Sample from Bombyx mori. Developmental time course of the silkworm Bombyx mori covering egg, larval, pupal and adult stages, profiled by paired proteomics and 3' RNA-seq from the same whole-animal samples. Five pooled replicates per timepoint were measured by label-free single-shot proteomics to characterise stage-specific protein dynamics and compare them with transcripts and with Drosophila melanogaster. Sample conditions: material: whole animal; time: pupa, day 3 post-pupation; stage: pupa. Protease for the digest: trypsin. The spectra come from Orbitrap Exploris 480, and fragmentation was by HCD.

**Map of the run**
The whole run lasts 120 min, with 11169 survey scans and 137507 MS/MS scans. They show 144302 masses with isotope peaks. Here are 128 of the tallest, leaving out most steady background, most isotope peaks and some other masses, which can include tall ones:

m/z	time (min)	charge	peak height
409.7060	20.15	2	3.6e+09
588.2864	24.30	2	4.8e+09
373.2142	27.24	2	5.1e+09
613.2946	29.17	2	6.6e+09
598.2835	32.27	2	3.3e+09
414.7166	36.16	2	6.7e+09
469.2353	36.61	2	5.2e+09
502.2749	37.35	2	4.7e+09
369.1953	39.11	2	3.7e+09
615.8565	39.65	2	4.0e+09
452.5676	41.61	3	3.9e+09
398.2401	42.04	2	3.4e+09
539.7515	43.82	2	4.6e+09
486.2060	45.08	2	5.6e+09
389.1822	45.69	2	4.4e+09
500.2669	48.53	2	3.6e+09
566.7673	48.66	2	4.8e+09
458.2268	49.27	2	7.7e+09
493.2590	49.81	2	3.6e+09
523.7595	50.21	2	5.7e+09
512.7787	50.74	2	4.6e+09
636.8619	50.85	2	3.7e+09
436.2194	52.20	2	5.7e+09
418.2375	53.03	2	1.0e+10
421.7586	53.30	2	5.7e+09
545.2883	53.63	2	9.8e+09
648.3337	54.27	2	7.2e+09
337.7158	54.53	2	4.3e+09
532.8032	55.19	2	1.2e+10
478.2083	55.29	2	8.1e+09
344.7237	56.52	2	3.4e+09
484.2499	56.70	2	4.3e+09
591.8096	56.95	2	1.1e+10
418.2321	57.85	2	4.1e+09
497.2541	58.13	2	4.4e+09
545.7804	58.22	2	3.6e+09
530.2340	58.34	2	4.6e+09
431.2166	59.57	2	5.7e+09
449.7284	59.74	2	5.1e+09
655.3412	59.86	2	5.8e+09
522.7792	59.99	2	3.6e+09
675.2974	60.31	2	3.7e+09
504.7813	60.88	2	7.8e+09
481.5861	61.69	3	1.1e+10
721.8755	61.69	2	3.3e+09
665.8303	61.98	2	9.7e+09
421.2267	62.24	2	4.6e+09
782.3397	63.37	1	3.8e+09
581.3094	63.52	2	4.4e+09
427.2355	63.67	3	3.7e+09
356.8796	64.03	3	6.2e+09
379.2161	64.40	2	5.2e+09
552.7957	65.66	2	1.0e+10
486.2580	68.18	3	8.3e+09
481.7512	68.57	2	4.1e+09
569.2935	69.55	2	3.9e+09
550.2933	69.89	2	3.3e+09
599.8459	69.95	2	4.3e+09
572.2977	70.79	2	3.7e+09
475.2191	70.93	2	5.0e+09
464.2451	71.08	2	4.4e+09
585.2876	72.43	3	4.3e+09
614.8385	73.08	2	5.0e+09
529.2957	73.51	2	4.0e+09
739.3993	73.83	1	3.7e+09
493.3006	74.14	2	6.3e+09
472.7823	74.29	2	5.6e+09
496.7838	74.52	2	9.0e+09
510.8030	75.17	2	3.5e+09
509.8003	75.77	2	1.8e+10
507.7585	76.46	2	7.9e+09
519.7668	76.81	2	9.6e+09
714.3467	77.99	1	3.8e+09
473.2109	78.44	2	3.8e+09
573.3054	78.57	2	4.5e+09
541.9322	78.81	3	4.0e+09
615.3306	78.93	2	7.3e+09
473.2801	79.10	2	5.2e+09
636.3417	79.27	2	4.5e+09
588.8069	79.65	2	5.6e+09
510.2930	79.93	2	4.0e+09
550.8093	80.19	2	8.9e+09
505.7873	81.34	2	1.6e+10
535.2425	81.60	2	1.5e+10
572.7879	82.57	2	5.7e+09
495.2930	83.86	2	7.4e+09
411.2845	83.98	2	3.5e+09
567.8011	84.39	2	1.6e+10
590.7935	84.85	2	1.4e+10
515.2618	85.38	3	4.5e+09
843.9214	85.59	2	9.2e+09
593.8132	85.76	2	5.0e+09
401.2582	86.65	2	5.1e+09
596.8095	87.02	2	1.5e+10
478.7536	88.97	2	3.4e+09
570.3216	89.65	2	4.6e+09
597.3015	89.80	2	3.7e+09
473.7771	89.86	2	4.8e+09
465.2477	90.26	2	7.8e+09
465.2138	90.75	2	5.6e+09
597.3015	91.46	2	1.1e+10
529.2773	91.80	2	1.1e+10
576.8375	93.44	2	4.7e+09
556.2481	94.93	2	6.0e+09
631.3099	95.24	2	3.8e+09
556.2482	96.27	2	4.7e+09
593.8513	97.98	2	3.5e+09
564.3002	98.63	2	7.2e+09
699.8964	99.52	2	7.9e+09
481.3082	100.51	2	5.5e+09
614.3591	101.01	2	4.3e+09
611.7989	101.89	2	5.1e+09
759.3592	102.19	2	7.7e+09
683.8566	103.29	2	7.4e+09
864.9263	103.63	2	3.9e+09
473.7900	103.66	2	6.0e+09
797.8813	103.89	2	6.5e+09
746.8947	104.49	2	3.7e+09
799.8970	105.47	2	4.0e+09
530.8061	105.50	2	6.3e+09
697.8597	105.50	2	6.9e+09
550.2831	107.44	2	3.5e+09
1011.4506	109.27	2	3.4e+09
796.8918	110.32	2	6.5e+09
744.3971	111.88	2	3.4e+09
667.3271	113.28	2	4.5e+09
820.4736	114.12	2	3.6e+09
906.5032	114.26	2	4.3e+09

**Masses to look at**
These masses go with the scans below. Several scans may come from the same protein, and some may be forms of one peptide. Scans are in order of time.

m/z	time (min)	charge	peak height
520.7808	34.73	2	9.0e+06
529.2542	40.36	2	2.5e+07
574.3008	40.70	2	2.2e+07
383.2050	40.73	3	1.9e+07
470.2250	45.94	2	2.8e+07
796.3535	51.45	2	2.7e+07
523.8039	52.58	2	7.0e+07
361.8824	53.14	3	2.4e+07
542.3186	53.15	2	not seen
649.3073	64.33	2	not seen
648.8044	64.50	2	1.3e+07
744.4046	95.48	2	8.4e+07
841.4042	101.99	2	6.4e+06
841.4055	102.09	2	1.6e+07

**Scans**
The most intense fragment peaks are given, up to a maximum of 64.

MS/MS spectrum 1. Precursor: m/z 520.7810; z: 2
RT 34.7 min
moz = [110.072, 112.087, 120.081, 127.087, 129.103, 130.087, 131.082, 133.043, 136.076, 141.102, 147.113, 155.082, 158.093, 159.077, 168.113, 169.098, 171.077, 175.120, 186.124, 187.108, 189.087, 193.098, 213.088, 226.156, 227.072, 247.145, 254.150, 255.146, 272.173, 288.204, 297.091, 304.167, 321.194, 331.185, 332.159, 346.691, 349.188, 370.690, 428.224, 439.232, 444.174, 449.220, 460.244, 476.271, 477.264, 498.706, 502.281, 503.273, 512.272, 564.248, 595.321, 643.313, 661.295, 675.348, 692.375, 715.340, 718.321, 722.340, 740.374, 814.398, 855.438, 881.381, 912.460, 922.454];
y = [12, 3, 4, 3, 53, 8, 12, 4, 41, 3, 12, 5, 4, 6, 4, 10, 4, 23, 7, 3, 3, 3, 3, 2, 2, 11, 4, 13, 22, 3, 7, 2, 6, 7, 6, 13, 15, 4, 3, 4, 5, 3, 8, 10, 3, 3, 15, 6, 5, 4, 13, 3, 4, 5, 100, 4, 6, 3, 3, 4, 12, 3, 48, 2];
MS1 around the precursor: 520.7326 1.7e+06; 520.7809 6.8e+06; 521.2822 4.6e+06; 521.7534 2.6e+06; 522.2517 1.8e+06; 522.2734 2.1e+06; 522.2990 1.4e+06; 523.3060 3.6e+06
Fragment annotation: Imm-R-17 = 112.087 | PG-28 internal = 127.087 | Imm-Y = 136.076 | PG internal = 155.082 | y1-17 = 158.093 | b2-18 = 168.113 | b2-17 = 169.098 | y1 = 175.120 | b2 = 186.124 | PGV internal = 254.150 | a3 = 321.194 | b3-17 = 332.159 | y6^2+ = 346.691 | b3 = 349.188 | y7^2+ = 428.224 | y3 = 439.232 | prec-17^2+ = 512.272 | y5 = 595.321 | y6-17 = 675.348 | y6 = 692.375 | y7 = 855.438 | y8 = 912.460
Proposed peptides:
* KGYPGVYTR - 99%
Protein: Peptidase S1 domain-containing protein (692777, A0A8R2LV40)

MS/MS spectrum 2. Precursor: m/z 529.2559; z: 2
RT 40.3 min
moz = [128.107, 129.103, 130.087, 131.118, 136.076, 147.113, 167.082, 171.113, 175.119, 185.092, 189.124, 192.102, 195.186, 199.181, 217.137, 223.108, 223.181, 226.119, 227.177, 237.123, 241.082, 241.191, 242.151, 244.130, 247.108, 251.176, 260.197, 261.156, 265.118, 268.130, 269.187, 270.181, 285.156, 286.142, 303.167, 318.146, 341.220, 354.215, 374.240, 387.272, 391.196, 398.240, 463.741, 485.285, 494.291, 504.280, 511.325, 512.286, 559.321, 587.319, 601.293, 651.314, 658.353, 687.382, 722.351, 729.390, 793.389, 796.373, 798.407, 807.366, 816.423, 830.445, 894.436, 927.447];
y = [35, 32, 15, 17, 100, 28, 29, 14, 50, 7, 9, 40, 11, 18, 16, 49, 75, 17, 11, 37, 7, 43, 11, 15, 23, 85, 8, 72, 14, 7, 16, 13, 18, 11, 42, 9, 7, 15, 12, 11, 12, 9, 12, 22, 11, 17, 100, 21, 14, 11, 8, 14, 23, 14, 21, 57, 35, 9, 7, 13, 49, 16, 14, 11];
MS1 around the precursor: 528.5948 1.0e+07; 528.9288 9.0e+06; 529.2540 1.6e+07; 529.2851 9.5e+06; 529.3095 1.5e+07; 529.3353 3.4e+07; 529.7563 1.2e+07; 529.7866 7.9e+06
Fragment annotation: Imm-Y = 136.076 | y1 = 175.119 | a2 = 237.123 | y4-17^2+ = 244.130 | b2-18 = 247.108 | b2 = 265.118 | b3-18 = 318.146 | y3 = 391.196 | y4 = 504.280 | y5-64 = 587.319 | y5 = 651.314 | y6-64 = 658.353 | y6 = 722.351 | y7-64 = 729.390 | y7 = 793.389 | y8 = 894.436
Proposed peptides:
* YTAAM(+15.99)ITDR - 99%
Protein: Peptidase S1 domain-containing protein (692777, A0A8R2LV40)

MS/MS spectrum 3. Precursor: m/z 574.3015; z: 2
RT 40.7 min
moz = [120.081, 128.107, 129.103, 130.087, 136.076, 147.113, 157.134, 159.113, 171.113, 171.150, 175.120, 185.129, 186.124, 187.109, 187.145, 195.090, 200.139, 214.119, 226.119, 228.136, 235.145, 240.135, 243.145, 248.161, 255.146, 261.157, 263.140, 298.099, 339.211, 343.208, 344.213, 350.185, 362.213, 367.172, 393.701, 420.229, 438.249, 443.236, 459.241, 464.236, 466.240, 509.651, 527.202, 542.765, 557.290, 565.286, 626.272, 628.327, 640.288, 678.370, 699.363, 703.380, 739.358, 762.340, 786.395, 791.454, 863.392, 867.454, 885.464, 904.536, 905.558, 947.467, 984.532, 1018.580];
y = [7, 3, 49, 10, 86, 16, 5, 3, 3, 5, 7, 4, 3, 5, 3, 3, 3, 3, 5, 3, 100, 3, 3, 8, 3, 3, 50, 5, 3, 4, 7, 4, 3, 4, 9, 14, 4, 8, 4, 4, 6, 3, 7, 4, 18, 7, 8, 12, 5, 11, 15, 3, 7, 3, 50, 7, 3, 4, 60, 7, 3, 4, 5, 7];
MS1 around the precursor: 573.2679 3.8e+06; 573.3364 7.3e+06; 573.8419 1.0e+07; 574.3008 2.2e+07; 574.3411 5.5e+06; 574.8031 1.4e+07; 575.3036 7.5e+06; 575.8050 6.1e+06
Fragment annotation: y1-18 = 129.103 | y1-17 = 130.087 | Imm-Y = 136.076 | y1 = 147.113 | VS-28 internal = 159.113 | VS internal = 187.109 | a2 = 235.145 | b2 = 263.140 | HC(+57.02) internal = 298.099 | y6^2+ = 350.185 | b3 = 362.213 | SAAH internal = 367.172 | y7^2+ = 393.701 | y3 = 420.229 | y8^2+ = 443.236 | y4 = 557.290 | y5 = 628.327 | y6 = 699.363 | y7 = 786.395 | y8-18 = 867.454 | y8 = 885.464 | y9 = 984.532
Proposed peptides:
* YVVSAAHC(+57.02)LK - 99%
Protein: Peptidase S1 domain-containing protein (692777, A0A8R2LV40)

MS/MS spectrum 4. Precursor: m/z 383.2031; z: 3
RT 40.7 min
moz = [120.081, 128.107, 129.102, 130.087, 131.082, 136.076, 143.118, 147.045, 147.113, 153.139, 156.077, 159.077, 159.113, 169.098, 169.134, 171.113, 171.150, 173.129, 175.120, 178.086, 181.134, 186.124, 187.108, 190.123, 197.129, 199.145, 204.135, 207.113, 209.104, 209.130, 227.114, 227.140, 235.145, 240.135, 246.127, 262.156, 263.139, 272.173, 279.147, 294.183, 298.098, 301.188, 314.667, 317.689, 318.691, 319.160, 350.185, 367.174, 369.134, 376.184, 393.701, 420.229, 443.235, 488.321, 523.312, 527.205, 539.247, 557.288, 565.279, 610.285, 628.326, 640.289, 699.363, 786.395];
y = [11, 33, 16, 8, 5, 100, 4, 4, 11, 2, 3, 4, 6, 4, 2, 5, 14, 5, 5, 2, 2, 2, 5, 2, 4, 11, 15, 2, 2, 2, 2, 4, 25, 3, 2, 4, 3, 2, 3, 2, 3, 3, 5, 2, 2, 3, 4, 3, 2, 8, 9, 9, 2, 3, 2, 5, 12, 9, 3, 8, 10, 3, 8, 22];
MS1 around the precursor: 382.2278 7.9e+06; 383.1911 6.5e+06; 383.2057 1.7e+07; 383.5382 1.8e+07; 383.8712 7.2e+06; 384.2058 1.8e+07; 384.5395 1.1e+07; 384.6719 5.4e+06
Same neutral mass as scan 3, in a different charge state and at about the same time. Recurring here: scan 3's y3, y4, y5, y6, y6^2+, y7, y7^2+ and y8^2+.
Fragment annotation: y1-18 = 129.102 | y1-17 = 130.087 | SA-28 internal = 131.082 | Imm-Y = 136.076 | y1 = 147.113 | SA internal = 159.077 | VS-28 internal = 159.113 | VS-18 internal = 169.098 | VV-28 internal = 171.150 | VS internal = 187.108 | VV internal = 199.145 | AH internal = 209.104 | a2 = 235.145 | b2 = 263.139 | y4^2+ = 279.147 | HC(+57.02) internal = 298.098 | y5^2+ = 314.667 | y6^2+ = 350.185 | SAAH internal = 367.174 | AHC(+57.02) internal = 369.134 | y7^2+ = 393.701 | y3 = 420.229 | y8^2+ = 443.235 | y4 = 557.288 | y5 = 628.326 | y6 = 699.363 | y7 = 786.395
Proposed peptides:
* YVVSAAHC(+57.02)LK - 99%
Protein: Peptidase S1 domain-containing protein (692777, A0A8R2LV40)

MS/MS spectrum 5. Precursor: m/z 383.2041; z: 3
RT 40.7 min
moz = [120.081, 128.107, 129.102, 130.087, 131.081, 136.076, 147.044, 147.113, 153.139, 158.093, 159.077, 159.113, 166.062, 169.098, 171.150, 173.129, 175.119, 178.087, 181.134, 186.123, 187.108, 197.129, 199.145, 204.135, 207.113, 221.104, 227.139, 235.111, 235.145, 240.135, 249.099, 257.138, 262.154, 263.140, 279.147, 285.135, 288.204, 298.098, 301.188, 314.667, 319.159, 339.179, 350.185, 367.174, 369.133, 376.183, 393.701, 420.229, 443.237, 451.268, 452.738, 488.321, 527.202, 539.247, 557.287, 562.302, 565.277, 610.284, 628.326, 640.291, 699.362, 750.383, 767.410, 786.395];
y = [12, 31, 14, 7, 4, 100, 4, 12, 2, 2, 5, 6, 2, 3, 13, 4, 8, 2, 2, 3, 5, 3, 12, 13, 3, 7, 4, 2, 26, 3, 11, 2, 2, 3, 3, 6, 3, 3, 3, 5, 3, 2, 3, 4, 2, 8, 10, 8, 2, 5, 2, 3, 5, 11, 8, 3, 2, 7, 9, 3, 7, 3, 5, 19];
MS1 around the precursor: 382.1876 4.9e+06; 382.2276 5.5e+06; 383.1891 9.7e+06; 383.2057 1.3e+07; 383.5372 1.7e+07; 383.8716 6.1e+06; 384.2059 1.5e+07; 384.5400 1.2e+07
The same neutral mass as scan 3, at another charge and at about the same time. Recurring here: scan 3's y3, y4, y5, y6, y6^2+, y7, y7^2+ and y8^2+.
Fragment annotation: y1-18 = 129.102 | y1-17 = 130.087 | SA-28 internal = 131.081 | Imm-Y = 136.076 | y1 = 147.113 | SA internal = 159.077 | VS-28 internal = 159.113 | VS-18 internal = 169.098 | VV-28 internal = 171.150 | VS internal = 187.108 | VV internal = 199.145 | a2 = 235.145 | b2 = 263.140 | y4^2+ = 279.147 | HC(+57.02) internal = 298.098 | y5^2+ = 314.667 | y6^2+ = 350.185 | SAAH internal = 367.174 | AHC(+57.02) internal = 369.133 | y7^2+ = 393.701 | y3 = 420.229 | y8^2+ = 443.237 | y4 = 557.287 | y5 = 628.326 | y6 = 699.362 | y7 = 786.395
Proposed peptides:
* YVVSAAHC(+57.02)LK - 99%
Protein: Peptidase S1 domain-containing protein (692777, A0A8R2LV40)

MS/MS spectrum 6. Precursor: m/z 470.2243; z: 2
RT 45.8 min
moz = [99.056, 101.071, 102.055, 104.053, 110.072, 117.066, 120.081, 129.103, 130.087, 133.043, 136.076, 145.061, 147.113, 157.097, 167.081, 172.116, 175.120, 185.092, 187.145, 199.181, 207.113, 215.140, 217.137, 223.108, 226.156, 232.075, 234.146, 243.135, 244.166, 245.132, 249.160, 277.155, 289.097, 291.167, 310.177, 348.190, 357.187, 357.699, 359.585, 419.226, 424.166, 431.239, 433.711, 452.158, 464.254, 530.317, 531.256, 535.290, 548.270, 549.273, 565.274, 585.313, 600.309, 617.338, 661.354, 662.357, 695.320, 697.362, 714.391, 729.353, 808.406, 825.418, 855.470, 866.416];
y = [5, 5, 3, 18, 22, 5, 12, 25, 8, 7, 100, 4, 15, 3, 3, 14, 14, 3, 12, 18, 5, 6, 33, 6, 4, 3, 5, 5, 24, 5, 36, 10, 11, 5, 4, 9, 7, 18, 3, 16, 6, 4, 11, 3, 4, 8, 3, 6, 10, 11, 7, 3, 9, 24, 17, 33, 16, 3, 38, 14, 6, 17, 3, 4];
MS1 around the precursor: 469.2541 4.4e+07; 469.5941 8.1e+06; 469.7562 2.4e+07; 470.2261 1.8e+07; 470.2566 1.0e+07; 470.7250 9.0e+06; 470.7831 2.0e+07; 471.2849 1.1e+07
Fragment annotation: Imm-M = 104.053 | y1-18 = 129.103 | y1-17 = 130.087 | Imm-C(cam) = 133.043 | Imm-Y = 136.076 | y1 = 147.113 | a2 = 217.137 | y2-18 = 226.156 | y2 = 244.166 | b2 = 245.132 | C(+57.02)AG internal = 289.097 | C(+57.02)AGY internal = 452.158 | y4 = 464.254 | y5 = 535.290 | y6 = 695.320 | y7 = 808.406
Proposed peptides:
* MLC(+57.02)AGYPK - 99%
Protein: Peptidase S1 domain-containing protein (692777, A0A8R2LV40)
Looks chimeric with: LYLEAGGSK [z=2] - y2 = 234.146 | b2 = 277.155 | y3 = 291.167 | y4 = 348.190 | y5 = 419.226 | y6 = 548.270 | y7 = 661.354

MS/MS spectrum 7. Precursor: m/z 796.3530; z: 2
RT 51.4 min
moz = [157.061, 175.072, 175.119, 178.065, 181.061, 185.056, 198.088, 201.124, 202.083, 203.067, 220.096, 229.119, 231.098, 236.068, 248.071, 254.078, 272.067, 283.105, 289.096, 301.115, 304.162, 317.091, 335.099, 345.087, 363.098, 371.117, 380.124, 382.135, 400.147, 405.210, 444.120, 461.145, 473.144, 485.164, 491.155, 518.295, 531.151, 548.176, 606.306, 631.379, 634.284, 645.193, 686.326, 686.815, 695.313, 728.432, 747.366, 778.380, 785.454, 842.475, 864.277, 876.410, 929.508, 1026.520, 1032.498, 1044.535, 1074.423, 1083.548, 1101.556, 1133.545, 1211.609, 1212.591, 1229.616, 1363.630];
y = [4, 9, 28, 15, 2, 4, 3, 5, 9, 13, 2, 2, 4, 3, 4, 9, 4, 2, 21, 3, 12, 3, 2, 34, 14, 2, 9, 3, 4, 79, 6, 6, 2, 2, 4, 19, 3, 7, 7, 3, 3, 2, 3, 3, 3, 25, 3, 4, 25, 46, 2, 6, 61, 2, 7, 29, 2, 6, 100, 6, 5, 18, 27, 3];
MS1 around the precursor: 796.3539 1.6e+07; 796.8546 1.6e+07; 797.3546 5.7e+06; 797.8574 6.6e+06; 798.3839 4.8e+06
Fragment annotation: a2 = 175.072 | y1 = 175.119 | b2-18 = 185.056 | SGG internal = 202.083 | b2 = 203.067 | TE internal = 231.098 | SC(+57.02) internal = 248.071 | C(+57.02)Q internal = 289.096 | QGD internal = 301.115 | y2 = 304.162 | a3 = 335.099 | b3-18 = 345.087 | b3 = 363.098 | y3 = 405.210 | C(+57.02)QGD internal = 461.145 | b4-18 = 473.144 | b4 = 491.155 | y4 = 518.295 | b5-17 = 531.151 | b5 = 548.176 | y12-18^2+ = 606.306 | y5 = 631.379 | b6-18 = 645.193 | y13-18^2+ = 686.326 | y13-17^2+ = 686.815 | y6 = 728.432 | y7 = 785.454 | y8 = 842.475 | b9 = 864.277 | y9 = 929.508 | y10-18 = 1026.520 | y10 = 1044.535 | b11 = 1074.423 | y11-18 = 1083.548 | y11 = 1101.556 | y12-18 = 1211.609 | y12-17 = 1212.591 | y12 = 1229.616
Proposed peptides:
* DSC(+57.02)QGDSGGPLITER - 99%
Protein: Peptidase S1 domain-containing protein (692777, A0A8R2LV40)

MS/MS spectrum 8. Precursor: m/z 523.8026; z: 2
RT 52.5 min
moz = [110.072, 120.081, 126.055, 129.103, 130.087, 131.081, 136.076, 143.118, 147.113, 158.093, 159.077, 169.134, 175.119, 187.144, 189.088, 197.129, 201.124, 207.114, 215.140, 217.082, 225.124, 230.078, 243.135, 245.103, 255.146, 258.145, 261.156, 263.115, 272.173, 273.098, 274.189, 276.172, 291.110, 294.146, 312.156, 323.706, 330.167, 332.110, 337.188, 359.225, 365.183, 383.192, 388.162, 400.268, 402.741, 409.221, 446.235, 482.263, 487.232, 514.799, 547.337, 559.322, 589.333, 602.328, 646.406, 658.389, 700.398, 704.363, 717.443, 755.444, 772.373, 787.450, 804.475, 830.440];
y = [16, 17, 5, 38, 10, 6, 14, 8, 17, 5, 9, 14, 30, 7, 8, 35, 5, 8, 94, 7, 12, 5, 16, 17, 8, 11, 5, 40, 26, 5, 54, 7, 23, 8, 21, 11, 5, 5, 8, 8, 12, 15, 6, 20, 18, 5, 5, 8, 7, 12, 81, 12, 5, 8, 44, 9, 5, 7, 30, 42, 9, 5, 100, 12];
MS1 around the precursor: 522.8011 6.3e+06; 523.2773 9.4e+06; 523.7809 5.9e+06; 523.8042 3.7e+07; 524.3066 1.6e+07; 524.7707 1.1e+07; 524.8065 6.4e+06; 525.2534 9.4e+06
Fragment annotation: y1-18 = 129.103 | y1-17 = 130.087 | y1 = 147.113 | a2 = 215.140 | b2-18 = 225.124 | b2 = 243.135 | b3-18 = 312.156 | y5^2+ = 323.706 | b3 = 330.167 | y6^2+ = 359.225 | b4-18 = 383.192 | y7^2+ = 402.741 | prec-18^2+ = 514.799 | y5 = 646.406 | y6 = 717.443 | y7-17 = 787.450 | y7 = 804.475
Proposed peptides:
* EISAQSKRK - 60%
Protein: UBR-type domain-containing protein (A0A8R1WJC9), if the peptide is right

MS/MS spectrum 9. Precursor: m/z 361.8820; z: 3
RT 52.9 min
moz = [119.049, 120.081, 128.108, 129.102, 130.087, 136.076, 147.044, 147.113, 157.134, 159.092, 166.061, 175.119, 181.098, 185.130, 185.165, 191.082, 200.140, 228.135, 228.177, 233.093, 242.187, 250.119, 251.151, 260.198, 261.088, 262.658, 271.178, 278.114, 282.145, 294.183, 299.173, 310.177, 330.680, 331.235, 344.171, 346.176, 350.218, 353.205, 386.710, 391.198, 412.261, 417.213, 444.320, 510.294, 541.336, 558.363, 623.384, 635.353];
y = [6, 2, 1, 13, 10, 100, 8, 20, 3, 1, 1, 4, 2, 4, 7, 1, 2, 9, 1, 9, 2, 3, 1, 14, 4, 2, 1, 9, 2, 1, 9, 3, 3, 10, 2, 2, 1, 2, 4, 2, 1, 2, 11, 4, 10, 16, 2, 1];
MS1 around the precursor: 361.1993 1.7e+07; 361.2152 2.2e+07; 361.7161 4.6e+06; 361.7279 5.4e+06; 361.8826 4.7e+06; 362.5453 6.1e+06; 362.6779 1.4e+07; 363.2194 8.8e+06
Fragment annotation: Imm-F = 120.081 | y1-18 = 129.102 | y1-17 = 130.087 | y1 = 147.113 | a2 = 185.165 | y2-18 = 242.187 | y2 = 260.198 | y6^2+ = 386.710 | y5 = 635.353
Proposed peptides:
* VIVHNFNLK - 75%
Protein: Peptidase S1 domain-containing protein (692777, A0A8R2LV40), if the peptide is right

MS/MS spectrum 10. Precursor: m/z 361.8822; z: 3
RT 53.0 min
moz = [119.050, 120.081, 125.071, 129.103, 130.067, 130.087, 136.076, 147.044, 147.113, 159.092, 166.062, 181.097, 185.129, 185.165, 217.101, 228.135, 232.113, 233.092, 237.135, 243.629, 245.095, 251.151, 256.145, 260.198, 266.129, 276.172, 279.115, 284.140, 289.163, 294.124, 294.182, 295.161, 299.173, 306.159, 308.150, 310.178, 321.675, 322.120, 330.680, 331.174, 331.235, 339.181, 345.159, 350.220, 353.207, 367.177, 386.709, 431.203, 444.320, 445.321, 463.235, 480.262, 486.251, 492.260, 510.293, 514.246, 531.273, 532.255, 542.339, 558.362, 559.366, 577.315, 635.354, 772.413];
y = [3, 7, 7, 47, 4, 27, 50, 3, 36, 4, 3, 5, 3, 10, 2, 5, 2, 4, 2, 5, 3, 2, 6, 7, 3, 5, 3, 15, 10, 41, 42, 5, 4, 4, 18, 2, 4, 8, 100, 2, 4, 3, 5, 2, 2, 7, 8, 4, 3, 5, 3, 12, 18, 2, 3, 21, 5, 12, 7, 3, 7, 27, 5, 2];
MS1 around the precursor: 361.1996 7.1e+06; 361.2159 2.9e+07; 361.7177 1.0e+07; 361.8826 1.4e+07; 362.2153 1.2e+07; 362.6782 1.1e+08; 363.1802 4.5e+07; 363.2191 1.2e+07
Fragment annotation: Imm-F = 120.081 | y1-18 = 129.103 | y1-17 = 130.087 | y1 = 147.113 | a2 = 185.165 | y2 = 260.198 | y6^2+ = 386.709 | y5 = 635.354 | y6 = 772.413
Proposed peptides:
* VIVHNFNLK - 60%
Protein: Peptidase S1 domain-containing protein (692777, A0A8R2LV40), if the peptide is right

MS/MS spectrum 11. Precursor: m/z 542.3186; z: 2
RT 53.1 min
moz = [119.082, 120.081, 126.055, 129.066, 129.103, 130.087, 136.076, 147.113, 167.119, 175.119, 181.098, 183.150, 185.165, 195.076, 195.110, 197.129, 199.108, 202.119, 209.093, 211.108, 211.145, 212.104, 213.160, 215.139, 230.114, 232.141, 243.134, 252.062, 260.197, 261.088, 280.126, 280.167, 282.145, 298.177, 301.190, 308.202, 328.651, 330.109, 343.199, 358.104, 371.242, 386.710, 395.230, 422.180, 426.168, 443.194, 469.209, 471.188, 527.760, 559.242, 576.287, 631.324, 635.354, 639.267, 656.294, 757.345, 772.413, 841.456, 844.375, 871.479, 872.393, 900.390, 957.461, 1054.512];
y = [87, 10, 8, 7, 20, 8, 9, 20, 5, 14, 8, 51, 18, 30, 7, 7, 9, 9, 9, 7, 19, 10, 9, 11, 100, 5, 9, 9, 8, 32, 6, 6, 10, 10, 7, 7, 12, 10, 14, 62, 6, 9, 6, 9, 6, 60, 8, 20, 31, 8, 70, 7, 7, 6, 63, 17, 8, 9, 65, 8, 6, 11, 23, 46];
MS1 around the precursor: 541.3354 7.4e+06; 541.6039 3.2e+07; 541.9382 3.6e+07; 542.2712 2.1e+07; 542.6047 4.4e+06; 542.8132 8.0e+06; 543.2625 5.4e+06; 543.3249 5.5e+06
Fragment annotation: Imm-F = 120.081 | y1-18 = 129.103 | y1-17 = 130.087 | y1 = 147.113 | a2 = 185.165 | b2 = 213.160 | y2 = 260.197 | y6^2+ = 386.710 | y5 = 635.354 | y6 = 772.413 | y7 = 871.479
Proposed peptides:
* VIVHNFNLK - 80%
Protein: Peptidase S1 domain-containing protein (692777, A0A8R2LV40), if the peptide is right
Looks chimeric with: TQLEPPISTPHC(+57.02)SR [z=3] - y1 = 175.119 | b2 = 230.114 | b3 = 343.199 | y3 = 422.180 | y4 = 559.242 | y5 = 656.294 | y6 = 757.345 | y7 = 844.375 | y8 = 957.461 | y9 = 1054.512

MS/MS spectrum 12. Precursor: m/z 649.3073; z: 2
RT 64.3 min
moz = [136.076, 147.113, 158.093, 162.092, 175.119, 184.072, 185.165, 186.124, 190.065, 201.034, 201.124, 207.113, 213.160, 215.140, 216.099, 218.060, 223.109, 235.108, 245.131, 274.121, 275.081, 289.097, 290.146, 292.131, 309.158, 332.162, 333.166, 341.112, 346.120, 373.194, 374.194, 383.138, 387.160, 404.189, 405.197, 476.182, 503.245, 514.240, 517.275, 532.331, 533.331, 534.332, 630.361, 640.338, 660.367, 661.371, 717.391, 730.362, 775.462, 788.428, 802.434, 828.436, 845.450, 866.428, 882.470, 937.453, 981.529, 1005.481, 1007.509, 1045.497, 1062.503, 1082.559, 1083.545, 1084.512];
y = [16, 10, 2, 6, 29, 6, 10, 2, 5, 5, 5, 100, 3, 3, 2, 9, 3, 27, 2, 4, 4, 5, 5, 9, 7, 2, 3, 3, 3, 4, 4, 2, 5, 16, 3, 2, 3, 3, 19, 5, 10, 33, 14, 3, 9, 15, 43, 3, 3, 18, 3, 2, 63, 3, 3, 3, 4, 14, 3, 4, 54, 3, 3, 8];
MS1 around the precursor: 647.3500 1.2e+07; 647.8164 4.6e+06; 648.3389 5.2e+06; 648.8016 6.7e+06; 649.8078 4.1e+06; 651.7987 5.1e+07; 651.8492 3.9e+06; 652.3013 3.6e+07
Fragment annotation: y1-17 = 158.093 | y1 = 175.119 | GC(+57.02)-28 internal = 190.065 | SL internal = 201.124 | a2 = 207.113 | GAS internal = 216.099 | GC(+57.02) internal = 218.060 | b2 = 235.108 | b3-18 = 274.121 | GC(+57.02)G internal = 275.081 | C(+57.02)GA internal = 289.097 | y2 = 290.146 | b3 = 292.131 | GC(+57.02)GA internal = 346.120 | y3-17 = 387.160 | y3 = 404.189 | y9^2+ = 503.245 | y4 = 517.275 | y5 = 630.361 | y6 = 717.391 | y7 = 788.428 | y8 = 845.450 | y9 = 1005.481 | y10 = 1062.503
Proposed peptides:
* SFGC(+57.02)GASLINDR at M+1 - 99%
Protein: Peptidase S1 domain-containing protein (692777, A0A8R2LV40)

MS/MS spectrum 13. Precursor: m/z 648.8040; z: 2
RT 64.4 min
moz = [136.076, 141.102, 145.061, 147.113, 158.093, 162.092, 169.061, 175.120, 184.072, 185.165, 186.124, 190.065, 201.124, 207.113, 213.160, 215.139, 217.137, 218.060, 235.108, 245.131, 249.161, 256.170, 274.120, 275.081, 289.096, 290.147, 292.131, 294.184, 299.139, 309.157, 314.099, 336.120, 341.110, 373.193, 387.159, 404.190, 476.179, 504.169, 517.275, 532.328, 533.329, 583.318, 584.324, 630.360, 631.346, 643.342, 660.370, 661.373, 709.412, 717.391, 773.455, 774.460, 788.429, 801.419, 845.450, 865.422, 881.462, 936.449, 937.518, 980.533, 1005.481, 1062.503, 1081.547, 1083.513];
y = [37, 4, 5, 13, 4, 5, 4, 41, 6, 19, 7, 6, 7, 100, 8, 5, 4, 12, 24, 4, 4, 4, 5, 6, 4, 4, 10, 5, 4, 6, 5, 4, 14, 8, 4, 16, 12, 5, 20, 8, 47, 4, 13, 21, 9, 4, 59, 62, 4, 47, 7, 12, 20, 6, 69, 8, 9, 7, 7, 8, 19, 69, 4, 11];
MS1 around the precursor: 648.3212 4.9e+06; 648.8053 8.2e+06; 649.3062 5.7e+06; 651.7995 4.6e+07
Fragment annotation: y1-17 = 158.093 | y1 = 175.120 | GC(+57.02)-28 internal = 190.065 | SL internal = 201.124 | a2 = 207.113 | GC(+57.02) internal = 218.060 | b2 = 235.108 | b3-18 = 274.120 | GC(+57.02)G internal = 275.081 | C(+57.02)GA internal = 289.096 | y2 = 290.147 | b3 = 292.131 | y3 = 404.190 | y4 = 517.275 | y5 = 630.360 | y6 = 717.391 | y7 = 788.429 | y8 = 845.450 | y9 = 1005.481 | y10 = 1062.503
Proposed peptides:
* SFGC(+57.02)GASLINDR - 99%
Protein: Peptidase S1 domain-containing protein (692777, A0A8R2LV40)

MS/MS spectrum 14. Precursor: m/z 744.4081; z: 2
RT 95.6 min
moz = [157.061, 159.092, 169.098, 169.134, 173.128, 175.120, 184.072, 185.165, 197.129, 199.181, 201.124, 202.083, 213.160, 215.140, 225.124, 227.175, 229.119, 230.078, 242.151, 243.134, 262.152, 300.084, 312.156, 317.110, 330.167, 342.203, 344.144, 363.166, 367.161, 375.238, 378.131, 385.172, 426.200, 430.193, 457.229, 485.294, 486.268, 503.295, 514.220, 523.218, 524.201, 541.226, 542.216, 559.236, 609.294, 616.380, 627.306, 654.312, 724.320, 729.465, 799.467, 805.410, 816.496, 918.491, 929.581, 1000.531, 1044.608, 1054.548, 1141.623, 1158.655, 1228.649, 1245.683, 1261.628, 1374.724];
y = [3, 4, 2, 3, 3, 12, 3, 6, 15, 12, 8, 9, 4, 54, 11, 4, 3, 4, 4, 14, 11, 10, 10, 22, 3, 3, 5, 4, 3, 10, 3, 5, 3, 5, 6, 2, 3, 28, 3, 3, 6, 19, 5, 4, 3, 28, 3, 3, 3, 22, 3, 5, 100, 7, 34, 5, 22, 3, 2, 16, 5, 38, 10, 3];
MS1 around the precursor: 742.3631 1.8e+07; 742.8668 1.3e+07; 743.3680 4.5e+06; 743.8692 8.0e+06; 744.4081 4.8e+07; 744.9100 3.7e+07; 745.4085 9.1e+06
Fragment annotation: LS-28 internal = 173.128 | y1 = 175.120 | SN-18 internal = 184.072 | LI-28 internal = 199.181 | LS internal = 201.124 | SN internal = 202.083 | a2 = 215.140 | b2-18 = 225.124 | LI internal = 227.175 | DI internal = 229.119 | ND internal = 230.078 | IQ internal = 242.151 | b2 = 243.134 | y2 = 262.152 | b3-18 = 312.156 | SND internal = 317.110 | b3 = 330.167 | y3 = 375.238 | b4-18 = 426.200 | LSND internal = 430.193 | y4-17 = 486.268 | y4 = 503.295 | b5-18 = 541.226 | b5-17 = 542.216 | b5 = 559.236 | y5 = 616.380 | b6-18 = 654.312 | y6 = 729.465 | y7-17 = 799.467 | y7 = 816.496 | y8 = 929.581 | y9 = 1044.608 | y10-17 = 1141.623 | y10 = 1158.655 | y11-17 = 1228.649 | y11 = 1245.683
Proposed peptides:
* ELSNDISLIQLSR - 99%
Protein: Peptidase S1 domain-containing protein (692777, A0A8R2LV40)

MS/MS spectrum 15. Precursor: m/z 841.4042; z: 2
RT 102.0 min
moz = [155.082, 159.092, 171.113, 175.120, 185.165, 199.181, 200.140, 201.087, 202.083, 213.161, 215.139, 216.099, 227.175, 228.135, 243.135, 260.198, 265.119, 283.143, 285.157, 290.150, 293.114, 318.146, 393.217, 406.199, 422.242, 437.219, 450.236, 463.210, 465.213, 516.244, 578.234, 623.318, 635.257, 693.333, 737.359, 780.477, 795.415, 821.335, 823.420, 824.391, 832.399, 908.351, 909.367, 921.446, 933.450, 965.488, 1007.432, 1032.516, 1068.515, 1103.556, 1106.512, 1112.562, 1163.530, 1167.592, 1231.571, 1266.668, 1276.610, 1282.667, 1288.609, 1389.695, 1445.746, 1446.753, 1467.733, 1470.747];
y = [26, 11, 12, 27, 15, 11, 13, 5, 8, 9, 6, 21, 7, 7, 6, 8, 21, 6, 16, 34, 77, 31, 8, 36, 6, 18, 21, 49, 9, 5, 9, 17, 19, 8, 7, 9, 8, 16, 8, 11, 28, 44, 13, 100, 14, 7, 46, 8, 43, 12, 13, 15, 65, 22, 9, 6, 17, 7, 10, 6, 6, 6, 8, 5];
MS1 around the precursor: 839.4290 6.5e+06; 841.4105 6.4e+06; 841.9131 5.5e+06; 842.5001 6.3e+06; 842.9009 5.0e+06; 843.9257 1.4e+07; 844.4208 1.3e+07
Fragment annotation: Imm-W = 159.092 | IG internal = 171.113 | y1 = 175.120 | LI-28 internal = 199.181 | EL-28 internal = 215.139 | LI internal = 227.175 | EL internal = 243.135 | a2 = 265.119 | b2 = 293.114 | b3 = 406.199 | y4 = 463.210 | y5 = 578.234 | y6 = 635.257 | y7 = 821.335 | prec-18^2+ = 832.399 | y9 = 1007.432 | y10 = 1106.512 | y11 = 1163.530 | b12 = 1276.610 | y13 = 1389.695
Proposed peptides:
* YELIGVVSWGN(+0.98)GC(+57.02)AR - 99%
Protein: Peptidase S1 domain-containing protein (692777, A0A8R2LV40)

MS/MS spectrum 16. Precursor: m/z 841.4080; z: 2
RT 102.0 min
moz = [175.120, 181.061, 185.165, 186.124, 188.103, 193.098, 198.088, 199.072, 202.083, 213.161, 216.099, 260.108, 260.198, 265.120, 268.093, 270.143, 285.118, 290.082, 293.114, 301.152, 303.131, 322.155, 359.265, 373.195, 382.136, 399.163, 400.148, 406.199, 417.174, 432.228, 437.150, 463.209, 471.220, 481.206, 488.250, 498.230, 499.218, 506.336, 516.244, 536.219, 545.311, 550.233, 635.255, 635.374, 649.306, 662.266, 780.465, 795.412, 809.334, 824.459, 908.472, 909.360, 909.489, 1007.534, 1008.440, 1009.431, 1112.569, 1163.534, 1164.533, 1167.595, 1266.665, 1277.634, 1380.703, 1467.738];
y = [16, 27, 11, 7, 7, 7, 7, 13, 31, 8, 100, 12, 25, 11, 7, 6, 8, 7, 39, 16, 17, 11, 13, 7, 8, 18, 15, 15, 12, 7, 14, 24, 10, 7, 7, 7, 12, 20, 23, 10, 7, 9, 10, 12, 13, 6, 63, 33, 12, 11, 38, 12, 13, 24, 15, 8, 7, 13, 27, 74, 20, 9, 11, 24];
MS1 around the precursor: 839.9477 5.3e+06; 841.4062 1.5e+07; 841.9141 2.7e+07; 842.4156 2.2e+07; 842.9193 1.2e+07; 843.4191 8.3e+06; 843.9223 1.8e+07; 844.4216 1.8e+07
The same precursor as scan 15 and at about the same time. Shared peaks include that scan's b2, b3, y1, y4, y6 and y11.
Fragment annotation: y1 = 175.120 | a2 = 265.120 | b2 = 293.114 | b3 = 406.199 | y4 = 463.209 | y6 = 635.255 | y11 = 1163.534
Proposed peptides:
* YELIGVVSWGN(+0.98)GC(+57.02)AR - 65%
Protein: Peptidase S1 domain-containing protein (692777, A0A8R2LV40), if the peptide is right

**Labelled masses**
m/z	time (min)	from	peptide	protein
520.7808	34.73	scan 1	KGYPGVYTR	Peptidase S1 domain-containing protein (A0A8R2LV40)
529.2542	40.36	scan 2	YTAAM(+15.99)ITDR	Peptidase S1 domain-containing protein (A0A8R2LV40)
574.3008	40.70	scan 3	YVVSAAHC(+57.02)LK	Peptidase S1 domain-containing protein (A0A8R2LV40)
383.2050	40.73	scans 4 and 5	YVVSAAHC(+57.02)LK	Peptidase S1 domain-containing protein (A0A8R2LV40)
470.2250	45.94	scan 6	MLC(+57.02)AGYPK	Peptidase S1 domain-containing protein (A0A8R2LV40)
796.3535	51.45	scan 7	DSC(+57.02)QGDSGGPLITER	Peptidase S1 domain-containing protein (A0A8R2LV40)
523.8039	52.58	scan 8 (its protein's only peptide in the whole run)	EISAQSKRK (uncertain)	UBR-type domain-containing protein (A0A8R1WJC9), if the peptide is right (rests on one peptide)
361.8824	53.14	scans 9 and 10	VIVHNFNLK (uncertain)	Peptidase S1 domain-containing protein (A0A8R2LV40), if the peptide is right
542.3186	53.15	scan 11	VIVHNFNLK (uncertain)	Peptidase S1 domain-containing protein (A0A8R2LV40), if the peptide is right
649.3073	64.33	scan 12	SFGC(+57.02)GASLINDR at M+1	Peptidase S1 domain-containing protein (A0A8R2LV40)
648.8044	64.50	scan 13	SFGC(+57.02)GASLINDR	Peptidase S1 domain-containing protein (A0A8R2LV40)
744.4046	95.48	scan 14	ELSNDISLIQLSR	Peptidase S1 domain-containing protein (A0A8R2LV40)
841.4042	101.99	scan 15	YELIGVVSWGN(+0.98)GC(+57.02)AR	Peptidase S1 domain-containing protein (A0A8R2LV40)
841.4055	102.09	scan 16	YELIGVVSWGN(+0.98)GC(+57.02)AR (uncertain)	Peptidase S1 domain-containing protein (A0A8R2LV40), if the peptide is right

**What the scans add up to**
- Scans 1, 2, 3, 4, 5, 6, 7, 12, 13, 14 and 15: 8 peptides of Peptidase S1 domain-containing protein (692777, A0A8R2LV40). These scans cover residues 226-242, 247-261, 266-280, 393-414, 454-466 and 583-591 of its 611 residues. Scans 9, 10, 11 and 16 may belong here too.